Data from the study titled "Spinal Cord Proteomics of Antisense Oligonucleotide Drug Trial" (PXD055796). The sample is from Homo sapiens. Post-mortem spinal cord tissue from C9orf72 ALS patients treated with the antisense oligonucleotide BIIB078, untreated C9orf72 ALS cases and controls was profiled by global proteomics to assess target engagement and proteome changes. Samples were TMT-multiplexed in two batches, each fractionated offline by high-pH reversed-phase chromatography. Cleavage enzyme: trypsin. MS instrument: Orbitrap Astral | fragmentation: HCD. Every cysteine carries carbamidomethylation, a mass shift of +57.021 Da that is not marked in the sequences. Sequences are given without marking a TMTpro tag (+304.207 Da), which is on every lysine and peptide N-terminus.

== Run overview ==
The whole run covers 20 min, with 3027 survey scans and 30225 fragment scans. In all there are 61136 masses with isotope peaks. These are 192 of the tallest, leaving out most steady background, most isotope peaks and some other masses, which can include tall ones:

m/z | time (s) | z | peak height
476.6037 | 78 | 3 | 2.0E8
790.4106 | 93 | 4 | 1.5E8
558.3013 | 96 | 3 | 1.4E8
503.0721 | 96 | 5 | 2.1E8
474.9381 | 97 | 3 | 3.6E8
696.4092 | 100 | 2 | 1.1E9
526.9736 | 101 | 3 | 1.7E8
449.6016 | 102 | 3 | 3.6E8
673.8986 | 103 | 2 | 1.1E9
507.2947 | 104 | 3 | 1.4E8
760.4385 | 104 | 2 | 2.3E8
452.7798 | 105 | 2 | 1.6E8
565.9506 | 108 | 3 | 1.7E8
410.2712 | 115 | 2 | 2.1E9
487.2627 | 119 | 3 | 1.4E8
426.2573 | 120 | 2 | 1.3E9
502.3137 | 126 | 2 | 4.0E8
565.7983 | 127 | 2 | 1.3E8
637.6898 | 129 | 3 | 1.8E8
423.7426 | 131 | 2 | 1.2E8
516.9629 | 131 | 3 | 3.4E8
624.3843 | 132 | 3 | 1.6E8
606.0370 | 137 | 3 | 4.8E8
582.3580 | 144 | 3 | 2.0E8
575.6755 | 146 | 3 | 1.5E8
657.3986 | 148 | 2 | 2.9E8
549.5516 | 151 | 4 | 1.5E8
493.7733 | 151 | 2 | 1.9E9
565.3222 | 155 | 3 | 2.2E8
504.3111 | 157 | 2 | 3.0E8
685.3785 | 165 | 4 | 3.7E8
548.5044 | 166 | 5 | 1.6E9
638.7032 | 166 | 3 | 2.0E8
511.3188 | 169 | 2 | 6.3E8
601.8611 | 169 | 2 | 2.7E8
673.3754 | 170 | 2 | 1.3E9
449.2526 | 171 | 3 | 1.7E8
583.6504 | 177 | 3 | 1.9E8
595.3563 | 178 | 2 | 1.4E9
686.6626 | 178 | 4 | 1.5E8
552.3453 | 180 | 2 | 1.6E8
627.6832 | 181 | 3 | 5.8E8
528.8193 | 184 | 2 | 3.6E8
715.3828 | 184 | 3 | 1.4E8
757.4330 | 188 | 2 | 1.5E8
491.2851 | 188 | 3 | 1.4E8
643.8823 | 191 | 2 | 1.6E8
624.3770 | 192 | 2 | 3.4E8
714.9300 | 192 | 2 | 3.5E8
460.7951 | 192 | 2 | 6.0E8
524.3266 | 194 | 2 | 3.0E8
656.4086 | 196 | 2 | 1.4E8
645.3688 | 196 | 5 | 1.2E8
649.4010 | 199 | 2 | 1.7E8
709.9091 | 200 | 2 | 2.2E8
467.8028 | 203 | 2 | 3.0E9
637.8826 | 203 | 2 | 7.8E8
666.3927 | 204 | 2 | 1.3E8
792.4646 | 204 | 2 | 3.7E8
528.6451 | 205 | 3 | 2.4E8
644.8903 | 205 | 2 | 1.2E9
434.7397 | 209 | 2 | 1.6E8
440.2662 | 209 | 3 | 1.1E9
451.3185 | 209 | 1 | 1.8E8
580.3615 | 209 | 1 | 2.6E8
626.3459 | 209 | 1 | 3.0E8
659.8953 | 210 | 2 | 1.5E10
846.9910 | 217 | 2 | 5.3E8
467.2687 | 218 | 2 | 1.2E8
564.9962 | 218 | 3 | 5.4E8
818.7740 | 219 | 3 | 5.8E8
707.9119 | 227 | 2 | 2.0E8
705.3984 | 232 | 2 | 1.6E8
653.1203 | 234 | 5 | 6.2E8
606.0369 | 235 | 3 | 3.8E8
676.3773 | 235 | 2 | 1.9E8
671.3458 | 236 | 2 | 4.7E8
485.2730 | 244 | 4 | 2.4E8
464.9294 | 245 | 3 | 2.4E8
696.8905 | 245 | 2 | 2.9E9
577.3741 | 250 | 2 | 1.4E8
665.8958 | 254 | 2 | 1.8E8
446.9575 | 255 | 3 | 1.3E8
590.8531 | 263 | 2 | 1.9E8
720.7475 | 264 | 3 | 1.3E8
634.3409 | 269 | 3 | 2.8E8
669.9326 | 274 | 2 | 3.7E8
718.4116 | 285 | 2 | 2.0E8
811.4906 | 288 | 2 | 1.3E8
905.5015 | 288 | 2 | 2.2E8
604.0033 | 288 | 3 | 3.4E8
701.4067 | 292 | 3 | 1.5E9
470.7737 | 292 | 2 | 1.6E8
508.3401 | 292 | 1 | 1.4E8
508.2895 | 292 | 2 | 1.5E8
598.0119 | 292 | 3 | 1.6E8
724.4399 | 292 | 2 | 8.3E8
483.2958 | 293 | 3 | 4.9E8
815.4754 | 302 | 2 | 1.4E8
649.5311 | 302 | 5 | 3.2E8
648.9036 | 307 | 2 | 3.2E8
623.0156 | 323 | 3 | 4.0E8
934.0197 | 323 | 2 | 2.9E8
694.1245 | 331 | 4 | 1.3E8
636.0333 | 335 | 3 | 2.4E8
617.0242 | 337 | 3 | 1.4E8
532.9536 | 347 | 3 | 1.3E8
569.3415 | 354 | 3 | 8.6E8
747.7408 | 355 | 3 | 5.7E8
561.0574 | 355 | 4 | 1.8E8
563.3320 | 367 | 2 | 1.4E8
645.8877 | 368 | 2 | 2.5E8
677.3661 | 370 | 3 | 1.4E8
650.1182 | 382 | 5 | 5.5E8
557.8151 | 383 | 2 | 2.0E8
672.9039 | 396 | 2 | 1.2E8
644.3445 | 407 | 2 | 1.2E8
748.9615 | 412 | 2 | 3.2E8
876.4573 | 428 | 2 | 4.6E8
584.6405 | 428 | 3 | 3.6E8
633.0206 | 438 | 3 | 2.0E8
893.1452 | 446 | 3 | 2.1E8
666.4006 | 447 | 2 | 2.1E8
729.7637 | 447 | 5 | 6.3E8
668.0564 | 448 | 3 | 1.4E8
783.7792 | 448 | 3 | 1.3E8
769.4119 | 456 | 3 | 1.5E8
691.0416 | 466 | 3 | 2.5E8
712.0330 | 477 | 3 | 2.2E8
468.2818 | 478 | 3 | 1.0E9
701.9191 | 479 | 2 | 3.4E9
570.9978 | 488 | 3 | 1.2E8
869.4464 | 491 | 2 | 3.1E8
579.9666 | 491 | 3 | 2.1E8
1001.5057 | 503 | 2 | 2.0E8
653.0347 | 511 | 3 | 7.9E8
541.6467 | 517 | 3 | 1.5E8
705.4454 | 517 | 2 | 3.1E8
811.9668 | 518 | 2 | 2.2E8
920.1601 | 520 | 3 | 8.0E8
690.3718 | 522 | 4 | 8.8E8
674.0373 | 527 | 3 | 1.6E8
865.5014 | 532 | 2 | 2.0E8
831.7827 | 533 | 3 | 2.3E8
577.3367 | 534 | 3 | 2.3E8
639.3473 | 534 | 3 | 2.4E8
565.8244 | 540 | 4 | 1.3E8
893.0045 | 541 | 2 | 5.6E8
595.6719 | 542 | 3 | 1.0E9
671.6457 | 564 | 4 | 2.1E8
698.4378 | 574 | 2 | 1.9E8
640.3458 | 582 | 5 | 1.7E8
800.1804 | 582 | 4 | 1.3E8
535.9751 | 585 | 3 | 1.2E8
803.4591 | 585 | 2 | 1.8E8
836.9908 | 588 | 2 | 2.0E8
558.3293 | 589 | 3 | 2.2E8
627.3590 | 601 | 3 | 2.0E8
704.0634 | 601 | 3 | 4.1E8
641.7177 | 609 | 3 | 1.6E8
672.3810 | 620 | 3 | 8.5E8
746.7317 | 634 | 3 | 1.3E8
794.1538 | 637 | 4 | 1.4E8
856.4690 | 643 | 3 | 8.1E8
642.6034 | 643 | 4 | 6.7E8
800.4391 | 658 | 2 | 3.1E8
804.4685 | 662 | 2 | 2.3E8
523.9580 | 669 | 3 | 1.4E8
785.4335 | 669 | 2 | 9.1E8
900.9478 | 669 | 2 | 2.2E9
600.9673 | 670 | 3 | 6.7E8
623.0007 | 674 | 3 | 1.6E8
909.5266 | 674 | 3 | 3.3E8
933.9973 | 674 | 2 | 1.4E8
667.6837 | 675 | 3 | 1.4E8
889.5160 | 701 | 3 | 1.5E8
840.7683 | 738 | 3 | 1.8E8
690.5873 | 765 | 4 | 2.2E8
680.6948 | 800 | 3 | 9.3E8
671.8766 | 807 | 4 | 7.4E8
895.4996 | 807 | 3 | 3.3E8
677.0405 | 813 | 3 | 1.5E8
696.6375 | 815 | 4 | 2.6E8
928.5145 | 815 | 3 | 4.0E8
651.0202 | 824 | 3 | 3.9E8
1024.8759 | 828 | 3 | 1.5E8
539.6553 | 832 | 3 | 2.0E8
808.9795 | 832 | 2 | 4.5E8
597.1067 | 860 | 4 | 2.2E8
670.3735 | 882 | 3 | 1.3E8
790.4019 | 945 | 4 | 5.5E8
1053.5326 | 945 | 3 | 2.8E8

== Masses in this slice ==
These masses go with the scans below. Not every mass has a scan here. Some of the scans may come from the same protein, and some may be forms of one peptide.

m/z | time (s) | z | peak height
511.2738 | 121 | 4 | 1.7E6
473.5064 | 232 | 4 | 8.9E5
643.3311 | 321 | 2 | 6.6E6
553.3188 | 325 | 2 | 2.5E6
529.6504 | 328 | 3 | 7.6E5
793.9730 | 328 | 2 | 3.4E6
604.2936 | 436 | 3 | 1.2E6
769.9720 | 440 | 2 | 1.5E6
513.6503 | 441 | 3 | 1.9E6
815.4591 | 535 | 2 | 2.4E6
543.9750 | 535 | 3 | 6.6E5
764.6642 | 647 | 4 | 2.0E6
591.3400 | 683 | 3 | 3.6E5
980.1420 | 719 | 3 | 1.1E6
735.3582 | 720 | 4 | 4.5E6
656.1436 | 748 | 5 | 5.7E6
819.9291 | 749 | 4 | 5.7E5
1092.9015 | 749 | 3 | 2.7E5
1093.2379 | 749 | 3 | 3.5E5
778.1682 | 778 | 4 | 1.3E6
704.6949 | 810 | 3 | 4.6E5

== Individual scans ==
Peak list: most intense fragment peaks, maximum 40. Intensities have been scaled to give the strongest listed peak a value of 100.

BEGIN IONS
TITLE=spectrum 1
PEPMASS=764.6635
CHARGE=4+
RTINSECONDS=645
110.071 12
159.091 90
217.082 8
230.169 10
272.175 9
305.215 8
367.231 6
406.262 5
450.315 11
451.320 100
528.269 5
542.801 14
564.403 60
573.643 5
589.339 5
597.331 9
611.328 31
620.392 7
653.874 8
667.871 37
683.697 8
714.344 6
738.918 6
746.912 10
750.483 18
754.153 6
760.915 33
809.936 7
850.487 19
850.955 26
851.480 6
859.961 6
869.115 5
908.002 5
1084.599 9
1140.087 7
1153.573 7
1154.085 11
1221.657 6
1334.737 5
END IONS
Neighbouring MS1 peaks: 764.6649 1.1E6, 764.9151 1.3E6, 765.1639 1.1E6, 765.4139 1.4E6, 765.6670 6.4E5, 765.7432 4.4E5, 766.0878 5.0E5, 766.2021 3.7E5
Peaks accounted for: 451.320 is y1 +K | 564.403 is y2 +I | 750.483 is y3 +W | 406.262 is b1 +T | 620.392 is b3 +TI | 850.487 is b5 +TE | 1084.599 is b7 +PH | 542.801 is b7++ | 1221.657 is b8 +H | 611.328 is b8++ | 1334.737 is b9 +I | 667.871 is b9++ | 760.915 is b10++ +W | 859.961 is b12++ +PT | 573.643 is b12+++ | 1153.573 is b17++ | 869.115 is b19+++ +WI | 367.231 is y3-NH3++ | 850.955 is b12-H2O++ | 217.082 is internal TD | 528.269 is internal PTLTD | 110.071 is Imm-H | 159.091 is Imm-W | 305.215 is cleaved tag | 1154.085 is b17++ isotope
Proposed peptides:
1. TTITEPHHIWPTLTDEEWIK (0.99)
Source protein: Pre-mRNA-processing-splicing factor 8 (PRPF8, Q6P2Q9)

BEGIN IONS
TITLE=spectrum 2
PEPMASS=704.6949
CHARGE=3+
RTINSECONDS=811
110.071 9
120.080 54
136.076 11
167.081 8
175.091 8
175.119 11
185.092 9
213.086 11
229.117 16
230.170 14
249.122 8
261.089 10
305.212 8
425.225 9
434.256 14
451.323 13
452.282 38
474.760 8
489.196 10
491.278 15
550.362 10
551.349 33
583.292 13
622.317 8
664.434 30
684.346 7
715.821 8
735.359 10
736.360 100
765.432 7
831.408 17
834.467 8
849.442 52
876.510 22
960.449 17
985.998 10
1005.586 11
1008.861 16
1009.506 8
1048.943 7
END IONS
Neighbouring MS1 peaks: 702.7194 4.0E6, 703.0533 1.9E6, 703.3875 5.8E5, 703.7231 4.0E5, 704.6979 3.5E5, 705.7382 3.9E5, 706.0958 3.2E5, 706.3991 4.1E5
Peaks accounted for: 175.119 is y1 +R | 583.292 is y5 | 684.346 is y6 +T | 831.408 is y7 +F | 960.449 is y8 +E | 452.282 is b1 +F | 551.349 is b2 +V | 664.434 is b3 +I | 876.510 is b5 +PD | 715.821 is y12-H2O++ | 489.196 is internal PDFE | 110.071 is Imm-H | 120.080 is Imm-F | 305.212 is cleaved tag
Proposed peptides:
1. FVIPDFEEFTGHVDR (0.99)
Source protein: Glutaminase liver isoform, mitochondrial (GLS2, Q9UI32)

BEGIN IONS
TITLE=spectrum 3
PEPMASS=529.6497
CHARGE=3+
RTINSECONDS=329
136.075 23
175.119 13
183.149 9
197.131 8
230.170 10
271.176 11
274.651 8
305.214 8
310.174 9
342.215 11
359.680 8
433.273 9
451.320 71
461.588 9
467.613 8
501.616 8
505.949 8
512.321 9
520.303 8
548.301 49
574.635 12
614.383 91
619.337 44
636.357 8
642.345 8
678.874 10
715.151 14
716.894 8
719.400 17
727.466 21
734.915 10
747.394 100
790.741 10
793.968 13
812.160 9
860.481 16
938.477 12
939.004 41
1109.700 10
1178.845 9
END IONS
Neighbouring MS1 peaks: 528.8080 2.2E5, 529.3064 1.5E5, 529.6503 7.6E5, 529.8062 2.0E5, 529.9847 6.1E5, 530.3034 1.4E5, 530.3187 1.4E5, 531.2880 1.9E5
Peaks accounted for: 451.320 is y1 +K | 614.383 is y2 +Y | 727.466 is y3 +L | 433.273 is b1 +Q | 548.301 is b2 +D | 619.337 is b3 +A | 747.394 is b4 +Q | 860.481 is b5 +I | 520.303 is a2 | 719.400 is a4 | 136.075 is Imm-Y | 305.214 is cleaved tag
Proposed peptides:
1. QDAQILYK (0.99)
Source protein: Annexin A3 (ANXA3, P12429)

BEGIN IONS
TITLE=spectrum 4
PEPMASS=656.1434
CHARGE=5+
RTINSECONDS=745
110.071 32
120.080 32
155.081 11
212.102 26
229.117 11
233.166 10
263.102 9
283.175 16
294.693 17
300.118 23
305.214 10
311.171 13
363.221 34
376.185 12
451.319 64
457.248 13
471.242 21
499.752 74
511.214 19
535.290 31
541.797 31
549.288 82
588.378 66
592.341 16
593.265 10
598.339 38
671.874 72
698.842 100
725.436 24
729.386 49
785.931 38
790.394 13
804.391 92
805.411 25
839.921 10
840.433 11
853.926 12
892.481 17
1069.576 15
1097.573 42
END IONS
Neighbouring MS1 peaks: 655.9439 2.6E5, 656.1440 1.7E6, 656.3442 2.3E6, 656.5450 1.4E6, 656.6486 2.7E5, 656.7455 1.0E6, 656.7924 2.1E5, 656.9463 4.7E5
Peaks accounted for: 451.319 is y1 +K | 588.378 is y2 +H | 294.693 is y2++ | 725.436 is y3 +H | 363.221 is y3++ | 541.797 is y6++ +EEV | 598.339 is y7++ +L | 671.874 is y8++ +F | 729.386 is y9++ +D | 785.931 is y10++ +L | 892.481 is y13++ +GGV | 592.341 is b2 +TW | 471.242 is b5++ +PDH | 499.752 is b6++ +G | 1097.573 is b7 +V | 549.288 is b7++ | 698.842 is b10++ +PSD | 804.391 is b13++ +PGG | 853.926 is b14++ +V | 1069.576 is a7 | 155.081 is internal PG | 212.102 is internal PGG | 229.117 is internal LD | 263.102 is internal DF | 300.118 is internal PSD | 311.171 is internal PGGV | 376.185 is internal LDF | 511.214 is internal PSDPGG | 110.071 is Imm-H | 120.080 is Imm-F | 305.214 is cleaved tag
Proposed peptides:
1. TWPDHGVPSDPGGVLDFLEEVHHK (0.99)
Source protein: Tyrosine-protein phosphatase non-receptor type 11 (PTPN11, Q06124)

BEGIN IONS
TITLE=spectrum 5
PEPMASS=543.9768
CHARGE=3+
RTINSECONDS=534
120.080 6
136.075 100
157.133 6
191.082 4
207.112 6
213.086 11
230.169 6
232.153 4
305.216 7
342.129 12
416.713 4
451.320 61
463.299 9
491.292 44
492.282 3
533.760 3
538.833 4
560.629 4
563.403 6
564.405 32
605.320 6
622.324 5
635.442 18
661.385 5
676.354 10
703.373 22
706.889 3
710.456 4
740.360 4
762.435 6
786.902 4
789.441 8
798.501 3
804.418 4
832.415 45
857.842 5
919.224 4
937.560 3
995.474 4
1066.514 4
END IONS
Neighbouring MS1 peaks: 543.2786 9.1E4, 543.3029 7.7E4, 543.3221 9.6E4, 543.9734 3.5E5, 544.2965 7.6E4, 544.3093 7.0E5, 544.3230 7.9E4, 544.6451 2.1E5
Peaks accounted for: 451.320 is y1 +K | 564.405 is y2 +L | 635.442 is y3 +A | 798.501 is y4 +Y | 491.292 is b1 +W | 703.373 is b3 +PD | 832.415 is b4 +E | 995.474 is b5 +Y | 1066.514 is b6 +A | 463.299 is a1 | 804.418 is a4 | 213.086 is internal PD | 342.129 is internal PDE | 136.075 is Imm-Y | 305.216 is cleaved tag
Proposed peptides:
1. WPDEYALK (0.99)
Source protein: Tyrosine-protein phosphatase non-receptor type 11 (PTPN11, Q06124)

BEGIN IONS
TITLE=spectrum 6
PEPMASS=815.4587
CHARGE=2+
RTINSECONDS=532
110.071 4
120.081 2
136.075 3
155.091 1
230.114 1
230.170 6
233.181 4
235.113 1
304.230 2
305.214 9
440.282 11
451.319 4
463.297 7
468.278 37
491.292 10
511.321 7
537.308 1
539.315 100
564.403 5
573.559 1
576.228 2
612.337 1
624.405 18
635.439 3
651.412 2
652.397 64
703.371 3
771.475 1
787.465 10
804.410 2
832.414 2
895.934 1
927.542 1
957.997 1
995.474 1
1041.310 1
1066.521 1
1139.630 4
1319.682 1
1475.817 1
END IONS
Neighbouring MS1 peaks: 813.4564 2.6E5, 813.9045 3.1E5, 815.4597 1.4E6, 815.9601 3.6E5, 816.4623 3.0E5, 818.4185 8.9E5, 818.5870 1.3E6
Same neutral mass as scan 5, at another charge and at about the same time. Recurring here: scan 5's b1, b3, b4, b5, b6, y1, y2 and y3.
Peaks accounted for: 451.319 is y1 +K | 564.403 is y2 +L | 635.439 is y3 +A | 927.542 is y5 +EY | 1139.630 is y7 +PD | 491.292 is b1 +W | 703.371 is b3 +PD | 832.414 is b4 +E | 995.474 is b5 +Y | 1066.521 is b6 +A | 463.297 is a1 | 136.075 is Imm-Y | 305.214 is cleaved tag
Proposed peptides:
1. WPDEYALK (0.85)
Source protein: Tyrosine-protein phosphatase non-receptor type 11 (PTPN11, Q06124)

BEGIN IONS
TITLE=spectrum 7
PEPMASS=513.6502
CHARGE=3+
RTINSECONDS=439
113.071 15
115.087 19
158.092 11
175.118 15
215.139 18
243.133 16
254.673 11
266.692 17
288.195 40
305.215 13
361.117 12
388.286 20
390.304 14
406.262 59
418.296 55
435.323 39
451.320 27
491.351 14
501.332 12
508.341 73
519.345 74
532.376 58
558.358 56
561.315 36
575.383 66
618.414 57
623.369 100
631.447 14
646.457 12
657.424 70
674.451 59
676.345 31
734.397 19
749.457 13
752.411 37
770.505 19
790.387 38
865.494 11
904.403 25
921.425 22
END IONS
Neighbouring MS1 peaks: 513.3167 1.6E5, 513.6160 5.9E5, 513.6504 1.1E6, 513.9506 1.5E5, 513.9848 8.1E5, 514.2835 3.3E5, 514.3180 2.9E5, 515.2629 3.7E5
Peaks accounted for: 451.320 is y1 +K | 508.341 is y2 +G | 254.673 is y2++ | 623.369 is y3 +D | 752.411 is y4 +E | 865.494 is y5 +L | 418.296 is b1 +L | 575.383 is b2 +R[+0.9840] | 288.195 is b2++ | 674.451 is b3 +V | 734.397 is y4-H2O | 558.358 is b2-NH3 | 657.424 is b3-NH3 | 770.505 is b4-NH3 | 390.304 is a1 | 646.457 is a3 | 215.139 is internal LE-CO | 243.133 is internal LE | 305.215 is cleaved tag
Proposed peptides:
1. LR[+0.9840]VLEDGK (0.90)
Source protein: Kinesin-like protein KIF2A (KIF2A, O00139) (or a close relative)

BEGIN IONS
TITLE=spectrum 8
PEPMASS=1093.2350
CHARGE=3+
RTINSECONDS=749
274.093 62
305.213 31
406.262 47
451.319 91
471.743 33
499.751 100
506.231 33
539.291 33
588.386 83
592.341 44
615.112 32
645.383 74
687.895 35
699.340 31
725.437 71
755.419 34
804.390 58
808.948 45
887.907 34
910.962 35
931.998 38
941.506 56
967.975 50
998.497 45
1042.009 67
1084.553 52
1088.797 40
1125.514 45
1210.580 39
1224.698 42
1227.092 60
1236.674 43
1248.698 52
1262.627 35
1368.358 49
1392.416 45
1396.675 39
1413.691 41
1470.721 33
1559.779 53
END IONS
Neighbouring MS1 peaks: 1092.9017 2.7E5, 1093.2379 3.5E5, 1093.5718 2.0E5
Peaks accounted for: 451.319 is y1 +K | 725.437 is y3 +HH | 406.262 is b1 +T | 592.341 is b2 +W | 998.497 is b6 | 499.751 is b6++ | 1396.675 is b10 | 804.390 is b13++ +PGG | 967.975 is b16++ +VLD | 1227.092 is b20++ | 1413.691 is b23++ +VHH | 931.998 is y14-H2O++ | 506.231 is internal PDHGV | 305.213 is cleaved tag
Proposed peptides:
1. TWPDHGVPSDPGGVLDFLEEVHHK as its M+1 isotope (0.90)
Source protein: Tyrosine-protein phosphatase non-receptor type 11 (PTPN11, Q06124)

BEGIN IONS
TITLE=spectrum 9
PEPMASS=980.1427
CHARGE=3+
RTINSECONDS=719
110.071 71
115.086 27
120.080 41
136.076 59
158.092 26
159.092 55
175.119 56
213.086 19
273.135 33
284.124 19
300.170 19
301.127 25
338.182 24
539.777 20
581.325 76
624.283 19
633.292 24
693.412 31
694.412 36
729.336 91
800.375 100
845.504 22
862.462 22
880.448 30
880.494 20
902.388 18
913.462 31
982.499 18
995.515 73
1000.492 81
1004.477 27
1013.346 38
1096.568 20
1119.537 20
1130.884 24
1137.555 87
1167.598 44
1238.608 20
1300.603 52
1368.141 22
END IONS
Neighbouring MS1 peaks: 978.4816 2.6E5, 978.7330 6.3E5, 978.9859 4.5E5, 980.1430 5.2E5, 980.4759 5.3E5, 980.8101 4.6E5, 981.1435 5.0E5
Peaks accounted for: 175.119 is y1 +R | 338.182 is y2 +Y | 729.336 is y5 +PMY | 800.375 is y6 +A | 913.462 is y7 +L | 1000.492 is y8 +S | 1137.555 is y9 +H | 1300.603 is y10 +Y | 581.325 is b2 +FE | 694.412 is b3 +I | 880.494 is b4 +W | 995.515 is b5 +D | 1096.568 is b6 +T | 1167.598 is b7 +A | 158.092 is y1-NH3 | 1119.537 is y9-H2O | 1004.477 is b14-H2O++ | 273.135 is internal YH-CO | 300.170 is internal IW | 301.127 is internal YH | 110.071 is Imm-H | 120.080 is Imm-F | 136.076 is Imm-Y | 159.092 is Imm-W
Proposed peptides:
1. FEIWDTAGQ[+0.9840]ERYHSLAPMYYR (0.70)
2. FEIWDTAGQERYHSLAPMYYR as its M+1 isotope (0.20)
Source protein: Ras-related protein Rab-5C (RAB5C, P51148) (or a close relative)

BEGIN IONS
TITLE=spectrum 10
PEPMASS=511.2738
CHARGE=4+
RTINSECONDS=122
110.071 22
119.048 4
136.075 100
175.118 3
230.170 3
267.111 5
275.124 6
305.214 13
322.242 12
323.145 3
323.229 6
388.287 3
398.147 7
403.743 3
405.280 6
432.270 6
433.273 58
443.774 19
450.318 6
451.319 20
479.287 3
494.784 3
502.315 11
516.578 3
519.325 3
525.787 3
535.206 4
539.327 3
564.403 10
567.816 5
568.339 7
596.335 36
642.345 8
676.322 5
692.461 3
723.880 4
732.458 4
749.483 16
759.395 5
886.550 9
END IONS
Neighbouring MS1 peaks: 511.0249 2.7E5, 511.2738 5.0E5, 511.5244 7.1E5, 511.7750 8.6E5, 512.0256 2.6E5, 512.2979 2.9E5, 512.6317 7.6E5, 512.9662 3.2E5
Peaks accounted for: 451.319 is y1 +K | 564.403 is y2 +L | 692.461 is y3 +Q | 749.483 is y4 +G | 886.550 is y5 +H | 443.774 is y5++ | 642.345 is y8++ +MEH | 723.880 is y9++ +Y | 433.273 is b1 +Q | 596.335 is b2 +Y | 759.395 is b3 +Y | 732.458 is y4-NH3 | 567.816 is y7-H2O++ | 405.280 is a1 | 568.339 is a2 | 267.111 is internal EH | 275.124 is internal HH | 323.145 is internal HGQ | 398.147 is internal MEH | 535.206 is internal MEHH | 110.071 is Imm-H | 136.075 is Imm-Y | 305.214 is cleaved tag
Proposed peptides:
1. QYYMEHHGQLK (0.99)
Source protein: Tyrosine-protein phosphatase non-receptor type 11 (PTPN11, Q06124)

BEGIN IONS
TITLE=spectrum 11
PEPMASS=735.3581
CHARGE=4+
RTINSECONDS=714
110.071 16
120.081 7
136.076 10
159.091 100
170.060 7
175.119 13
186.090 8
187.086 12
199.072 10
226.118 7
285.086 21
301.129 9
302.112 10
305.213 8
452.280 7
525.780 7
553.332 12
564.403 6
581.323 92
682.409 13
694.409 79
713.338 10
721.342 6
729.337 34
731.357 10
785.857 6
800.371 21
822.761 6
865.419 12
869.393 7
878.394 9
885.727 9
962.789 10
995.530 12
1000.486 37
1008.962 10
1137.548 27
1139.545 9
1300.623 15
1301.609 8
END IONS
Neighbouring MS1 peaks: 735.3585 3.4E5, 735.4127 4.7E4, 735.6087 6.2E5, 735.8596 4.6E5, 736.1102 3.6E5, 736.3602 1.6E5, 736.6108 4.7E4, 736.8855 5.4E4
Peaks accounted for: 175.119 is y1 +R | 729.337 is y5 | 800.371 is y6 +A | 1000.486 is y8 +SL | 1137.548 is y9 +H | 1300.623 is y10 +Y | 452.280 is b1 +F | 581.323 is b2 +E | 694.409 is b3 +I | 553.332 is a2 | 301.129 is internal YH | 302.112 is internal WD | 110.071 is Imm-H | 120.081 is Imm-F | 136.076 is Imm-Y | 159.091 is Imm-W | 305.213 is cleaved tag
Proposed peptides:
1. FEIWDTAGQ[+0.9840]ERYHSLAPMYYR (0.85)
Source protein: Ras-related protein Rab-5C (RAB5C, P51148) (or a close relative)

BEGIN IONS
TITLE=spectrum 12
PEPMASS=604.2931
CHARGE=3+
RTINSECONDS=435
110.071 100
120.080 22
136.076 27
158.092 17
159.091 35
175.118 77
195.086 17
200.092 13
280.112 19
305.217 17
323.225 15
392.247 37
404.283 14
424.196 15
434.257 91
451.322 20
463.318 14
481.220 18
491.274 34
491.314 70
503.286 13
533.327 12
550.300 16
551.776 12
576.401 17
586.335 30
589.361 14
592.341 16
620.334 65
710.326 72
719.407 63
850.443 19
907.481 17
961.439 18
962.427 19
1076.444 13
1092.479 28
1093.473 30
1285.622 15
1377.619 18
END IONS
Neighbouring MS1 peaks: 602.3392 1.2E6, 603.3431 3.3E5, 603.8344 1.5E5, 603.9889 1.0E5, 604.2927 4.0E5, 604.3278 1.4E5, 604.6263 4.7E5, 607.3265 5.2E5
Peaks accounted for: 175.118 is y1 +R | 550.300 is y4 +FLD | 710.326 is y5 +C | 424.196 is y6++ +H | 961.439 is y8 +GG | 481.220 is y8++ | 1092.479 is y9 +M | 1377.619 is y11 +WV | 434.257 is b1 +E | 620.334 is b2 +W | 719.407 is b3 +V | 850.443 is b4 +M | 907.481 is b5 +G | 158.092 is y1-NH3 | 592.341 is a2 | 195.086 is internal GH | 110.071 is Imm-H | 120.080 is Imm-F | 159.091 is Imm-W | 305.217 is cleaved tag | 1093.473 is y9 isotope
Proposed peptides:
1. EWVMGGHCFLDR (0.99)
Source protein: Myotubularin-related protein 12 (MTMR12, Q9C0I1)

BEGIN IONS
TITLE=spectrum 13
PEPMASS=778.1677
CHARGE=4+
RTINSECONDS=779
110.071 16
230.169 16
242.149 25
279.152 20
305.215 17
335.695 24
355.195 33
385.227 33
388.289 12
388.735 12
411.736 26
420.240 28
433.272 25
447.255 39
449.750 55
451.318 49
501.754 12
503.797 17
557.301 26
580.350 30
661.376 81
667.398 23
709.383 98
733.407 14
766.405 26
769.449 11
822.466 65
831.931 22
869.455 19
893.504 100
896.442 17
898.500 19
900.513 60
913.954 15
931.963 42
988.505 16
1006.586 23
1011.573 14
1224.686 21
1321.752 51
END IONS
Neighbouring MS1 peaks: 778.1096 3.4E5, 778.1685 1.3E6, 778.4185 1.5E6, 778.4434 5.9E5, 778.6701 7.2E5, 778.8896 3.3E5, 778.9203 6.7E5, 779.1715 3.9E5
Peaks accounted for: 451.318 is y1 +K | 667.398 is y3 +SE | 869.455 is y5 +SD | 766.405 is y8++ +KDD | 831.931 is y9++ +M | 896.442 is y10++ +E | 931.963 is y11++ +A | 988.505 is y12++ +L | 433.272 is b1 +Q | 580.350 is b2 +F | 709.383 is b3 +E | 822.466 is b4 +L | 893.504 is b5 +A | 1006.586 is b6 +L | 242.149 is internal LQ | 305.215 is cleaved tag
Proposed peptides:
1. QFELALQLAEMKDDSDSEK (0.99)
Source protein: Vam6/Vps39-like protein (VPS39, Q96JC1)

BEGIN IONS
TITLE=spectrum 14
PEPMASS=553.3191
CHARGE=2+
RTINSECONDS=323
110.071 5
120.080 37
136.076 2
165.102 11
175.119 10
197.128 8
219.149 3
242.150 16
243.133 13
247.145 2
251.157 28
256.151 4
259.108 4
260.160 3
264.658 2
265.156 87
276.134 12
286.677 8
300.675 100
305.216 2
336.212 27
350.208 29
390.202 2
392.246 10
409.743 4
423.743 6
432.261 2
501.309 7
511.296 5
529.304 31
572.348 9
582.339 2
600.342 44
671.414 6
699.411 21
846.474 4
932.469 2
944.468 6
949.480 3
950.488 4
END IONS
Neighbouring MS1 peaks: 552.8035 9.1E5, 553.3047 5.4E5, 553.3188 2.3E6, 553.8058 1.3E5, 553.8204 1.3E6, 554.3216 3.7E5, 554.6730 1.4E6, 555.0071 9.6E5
Peaks accounted for: 260.160 is y2 +QI | 392.246 is b1 +S | 529.304 is b2 +H | 600.342 is b3 +A | 699.411 is b4 +V | 350.208 is b4++ | 846.474 is b5 +F | 423.743 is b5++ | 242.150 is y2-H2O | 243.133 is y2-NH3 | 390.202 is y3-NH3 | 511.296 is b2-H2O | 501.309 is a2 | 572.348 is a3 | 671.414 is a4 | 110.071 is Imm-H | 120.080 is Imm-F | 305.216 is cleaved tag
Proposed peptides:
1. SHAVFQI (0.98)
Source protein: Kinesin-like protein KIF2A (KIF2A, O00139) (or a close relative)

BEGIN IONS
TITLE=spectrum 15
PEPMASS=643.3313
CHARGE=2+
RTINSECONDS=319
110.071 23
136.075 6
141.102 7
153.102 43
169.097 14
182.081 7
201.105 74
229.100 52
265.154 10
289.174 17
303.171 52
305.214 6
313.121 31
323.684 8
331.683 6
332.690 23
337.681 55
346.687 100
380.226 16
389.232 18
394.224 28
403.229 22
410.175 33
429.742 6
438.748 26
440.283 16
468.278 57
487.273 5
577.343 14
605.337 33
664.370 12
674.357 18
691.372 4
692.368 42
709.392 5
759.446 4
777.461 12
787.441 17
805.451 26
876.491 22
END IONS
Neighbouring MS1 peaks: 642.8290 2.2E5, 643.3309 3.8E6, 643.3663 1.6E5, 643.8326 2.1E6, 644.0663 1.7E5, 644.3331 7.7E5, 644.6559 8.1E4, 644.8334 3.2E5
Peaks accounted for: 182.081 is y1 +Y | 313.121 is y2 +M | 410.175 is y3 +P | 468.278 is b1 +Y | 605.337 is b2 +H | 692.368 is b3 +S | 805.451 is b4 +L | 403.229 is b4++ | 876.491 is b5 +A | 438.748 is b5++ | 487.273 is b6++ +P | 674.357 is b3-H2O | 787.441 is b4-H2O | 394.224 is b4-H2O++ | 429.742 is b5-H2O++ | 440.283 is a1 | 577.343 is a2 | 664.370 is a3 | 777.461 is a4 | 141.102 is internal AP-CO | 169.097 is internal AP | 201.105 is internal PM-CO | 229.100 is internal PM | 110.071 is Imm-H | 136.075 is Imm-Y | 305.214 is cleaved tag
Proposed peptides:
1. YHSLAPMY (0.99)
Source protein: Ras-related protein Rab-5C (RAB5C, P51148) (or a close relative)

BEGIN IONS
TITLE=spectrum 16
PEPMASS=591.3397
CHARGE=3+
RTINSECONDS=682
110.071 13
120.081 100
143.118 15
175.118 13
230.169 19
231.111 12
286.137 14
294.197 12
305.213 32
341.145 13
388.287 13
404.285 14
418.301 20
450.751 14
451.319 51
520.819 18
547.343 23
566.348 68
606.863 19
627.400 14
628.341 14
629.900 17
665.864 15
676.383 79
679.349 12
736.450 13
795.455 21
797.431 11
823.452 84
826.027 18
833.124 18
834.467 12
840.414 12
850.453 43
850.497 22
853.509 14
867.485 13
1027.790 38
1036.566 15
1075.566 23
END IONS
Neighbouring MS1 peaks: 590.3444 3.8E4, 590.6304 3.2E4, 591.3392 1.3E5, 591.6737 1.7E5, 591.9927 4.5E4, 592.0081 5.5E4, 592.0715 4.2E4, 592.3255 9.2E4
Peaks accounted for: 451.319 is y1 +K | 566.348 is y2 +D | 736.450 is y4 +GL | 850.497 is y5 +N | 418.301 is b1 +L | 547.343 is b2 +E | 676.383 is b3 +E | 823.452 is b4 +F | 1036.566 is b6 +VN | 1075.566 is b7-H2O | 795.455 is a4 | 120.081 is Imm-F | 305.213 is cleaved tag
Proposed peptides:
1. LEEFVNGLDK (0.99)
Source protein: Regulation of nuclear pre-mRNA domain-containing protein 2 (RPRD2, Q5VT52)

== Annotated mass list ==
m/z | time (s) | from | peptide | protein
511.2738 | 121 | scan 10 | QYYMEHHGQLK | PTPN11
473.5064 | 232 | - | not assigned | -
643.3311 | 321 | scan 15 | YHSLAPMY | RAB5C (or a close relative)
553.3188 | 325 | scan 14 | SHAVFQI | KIF2A (or a close relative)
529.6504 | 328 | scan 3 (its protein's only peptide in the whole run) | QDAQILYK | ANXA3 (rests on one peptide)
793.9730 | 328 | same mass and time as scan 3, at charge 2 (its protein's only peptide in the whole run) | QDAQILYK | ANXA3 (rests on one peptide)
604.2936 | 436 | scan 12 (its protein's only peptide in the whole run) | EWVMGGHCFLDR | MTMR12 (rests on one peptide)
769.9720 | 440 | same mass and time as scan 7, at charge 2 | LR[+0.9840]VLEDGK | KIF2A (or a close relative)
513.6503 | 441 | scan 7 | LR[+0.9840]VLEDGK | KIF2A (or a close relative)
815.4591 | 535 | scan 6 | WPDEYALK | PTPN11
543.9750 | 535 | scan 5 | WPDEYALK | PTPN11
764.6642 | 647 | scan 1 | TTITEPHHIWPTLTDEEWIK | PRPF8
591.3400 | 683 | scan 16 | LEEFVNGLDK | RPRD2
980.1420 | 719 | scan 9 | FEIWDTAGQ[+0.9840]ERYHSLAPMYYR (uncertain) | RAB5C (or a close relative)
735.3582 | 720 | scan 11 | FEIWDTAGQ[+0.9840]ERYHSLAPMYYR | RAB5C (or a close relative)
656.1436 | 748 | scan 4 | TWPDHGVPSDPGGVLDFLEEVHHK | PTPN11
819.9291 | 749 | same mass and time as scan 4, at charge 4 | TWPDHGVPSDPGGVLDFLEEVHHK | PTPN11
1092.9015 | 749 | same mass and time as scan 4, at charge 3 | TWPDHGVPSDPGGVLDFLEEVHHK | PTPN11
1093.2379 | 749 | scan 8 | TWPDHGVPSDPGGVLDFLEEVHHK as its M+1 isotope | PTPN11
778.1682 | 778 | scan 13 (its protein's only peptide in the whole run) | QFELALQLAEMKDDSDSEK | VPS39 (rests on one peptide)
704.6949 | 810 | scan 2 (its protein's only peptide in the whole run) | FVIPDFEEFTGHVDR | GLS2 (rests on one peptide)

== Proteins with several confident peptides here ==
- Scans 4, 5, 6, 8 and 10: 3 peptides of Tyrosine-protein phosphatase non-receptor type 11 (PTPN11, Q06124). These scans cover residues 79-89, 371-378 and 422-445 of its 593 residues.
- Scans 7 and 14: 2 peptides of Kinesin-like protein KIF2A (KIF2A, O00139). These scans cover residues 384-391 and 435-441 of its 706 residues. Each could also come from a close relative.
- Scans 9, 11 and 15: 2 peptides of Ras-related protein Rab-5C (RAB5C, P51148). These scans cover residues 72-92 of its 216 residues. Each could also come from a close relative.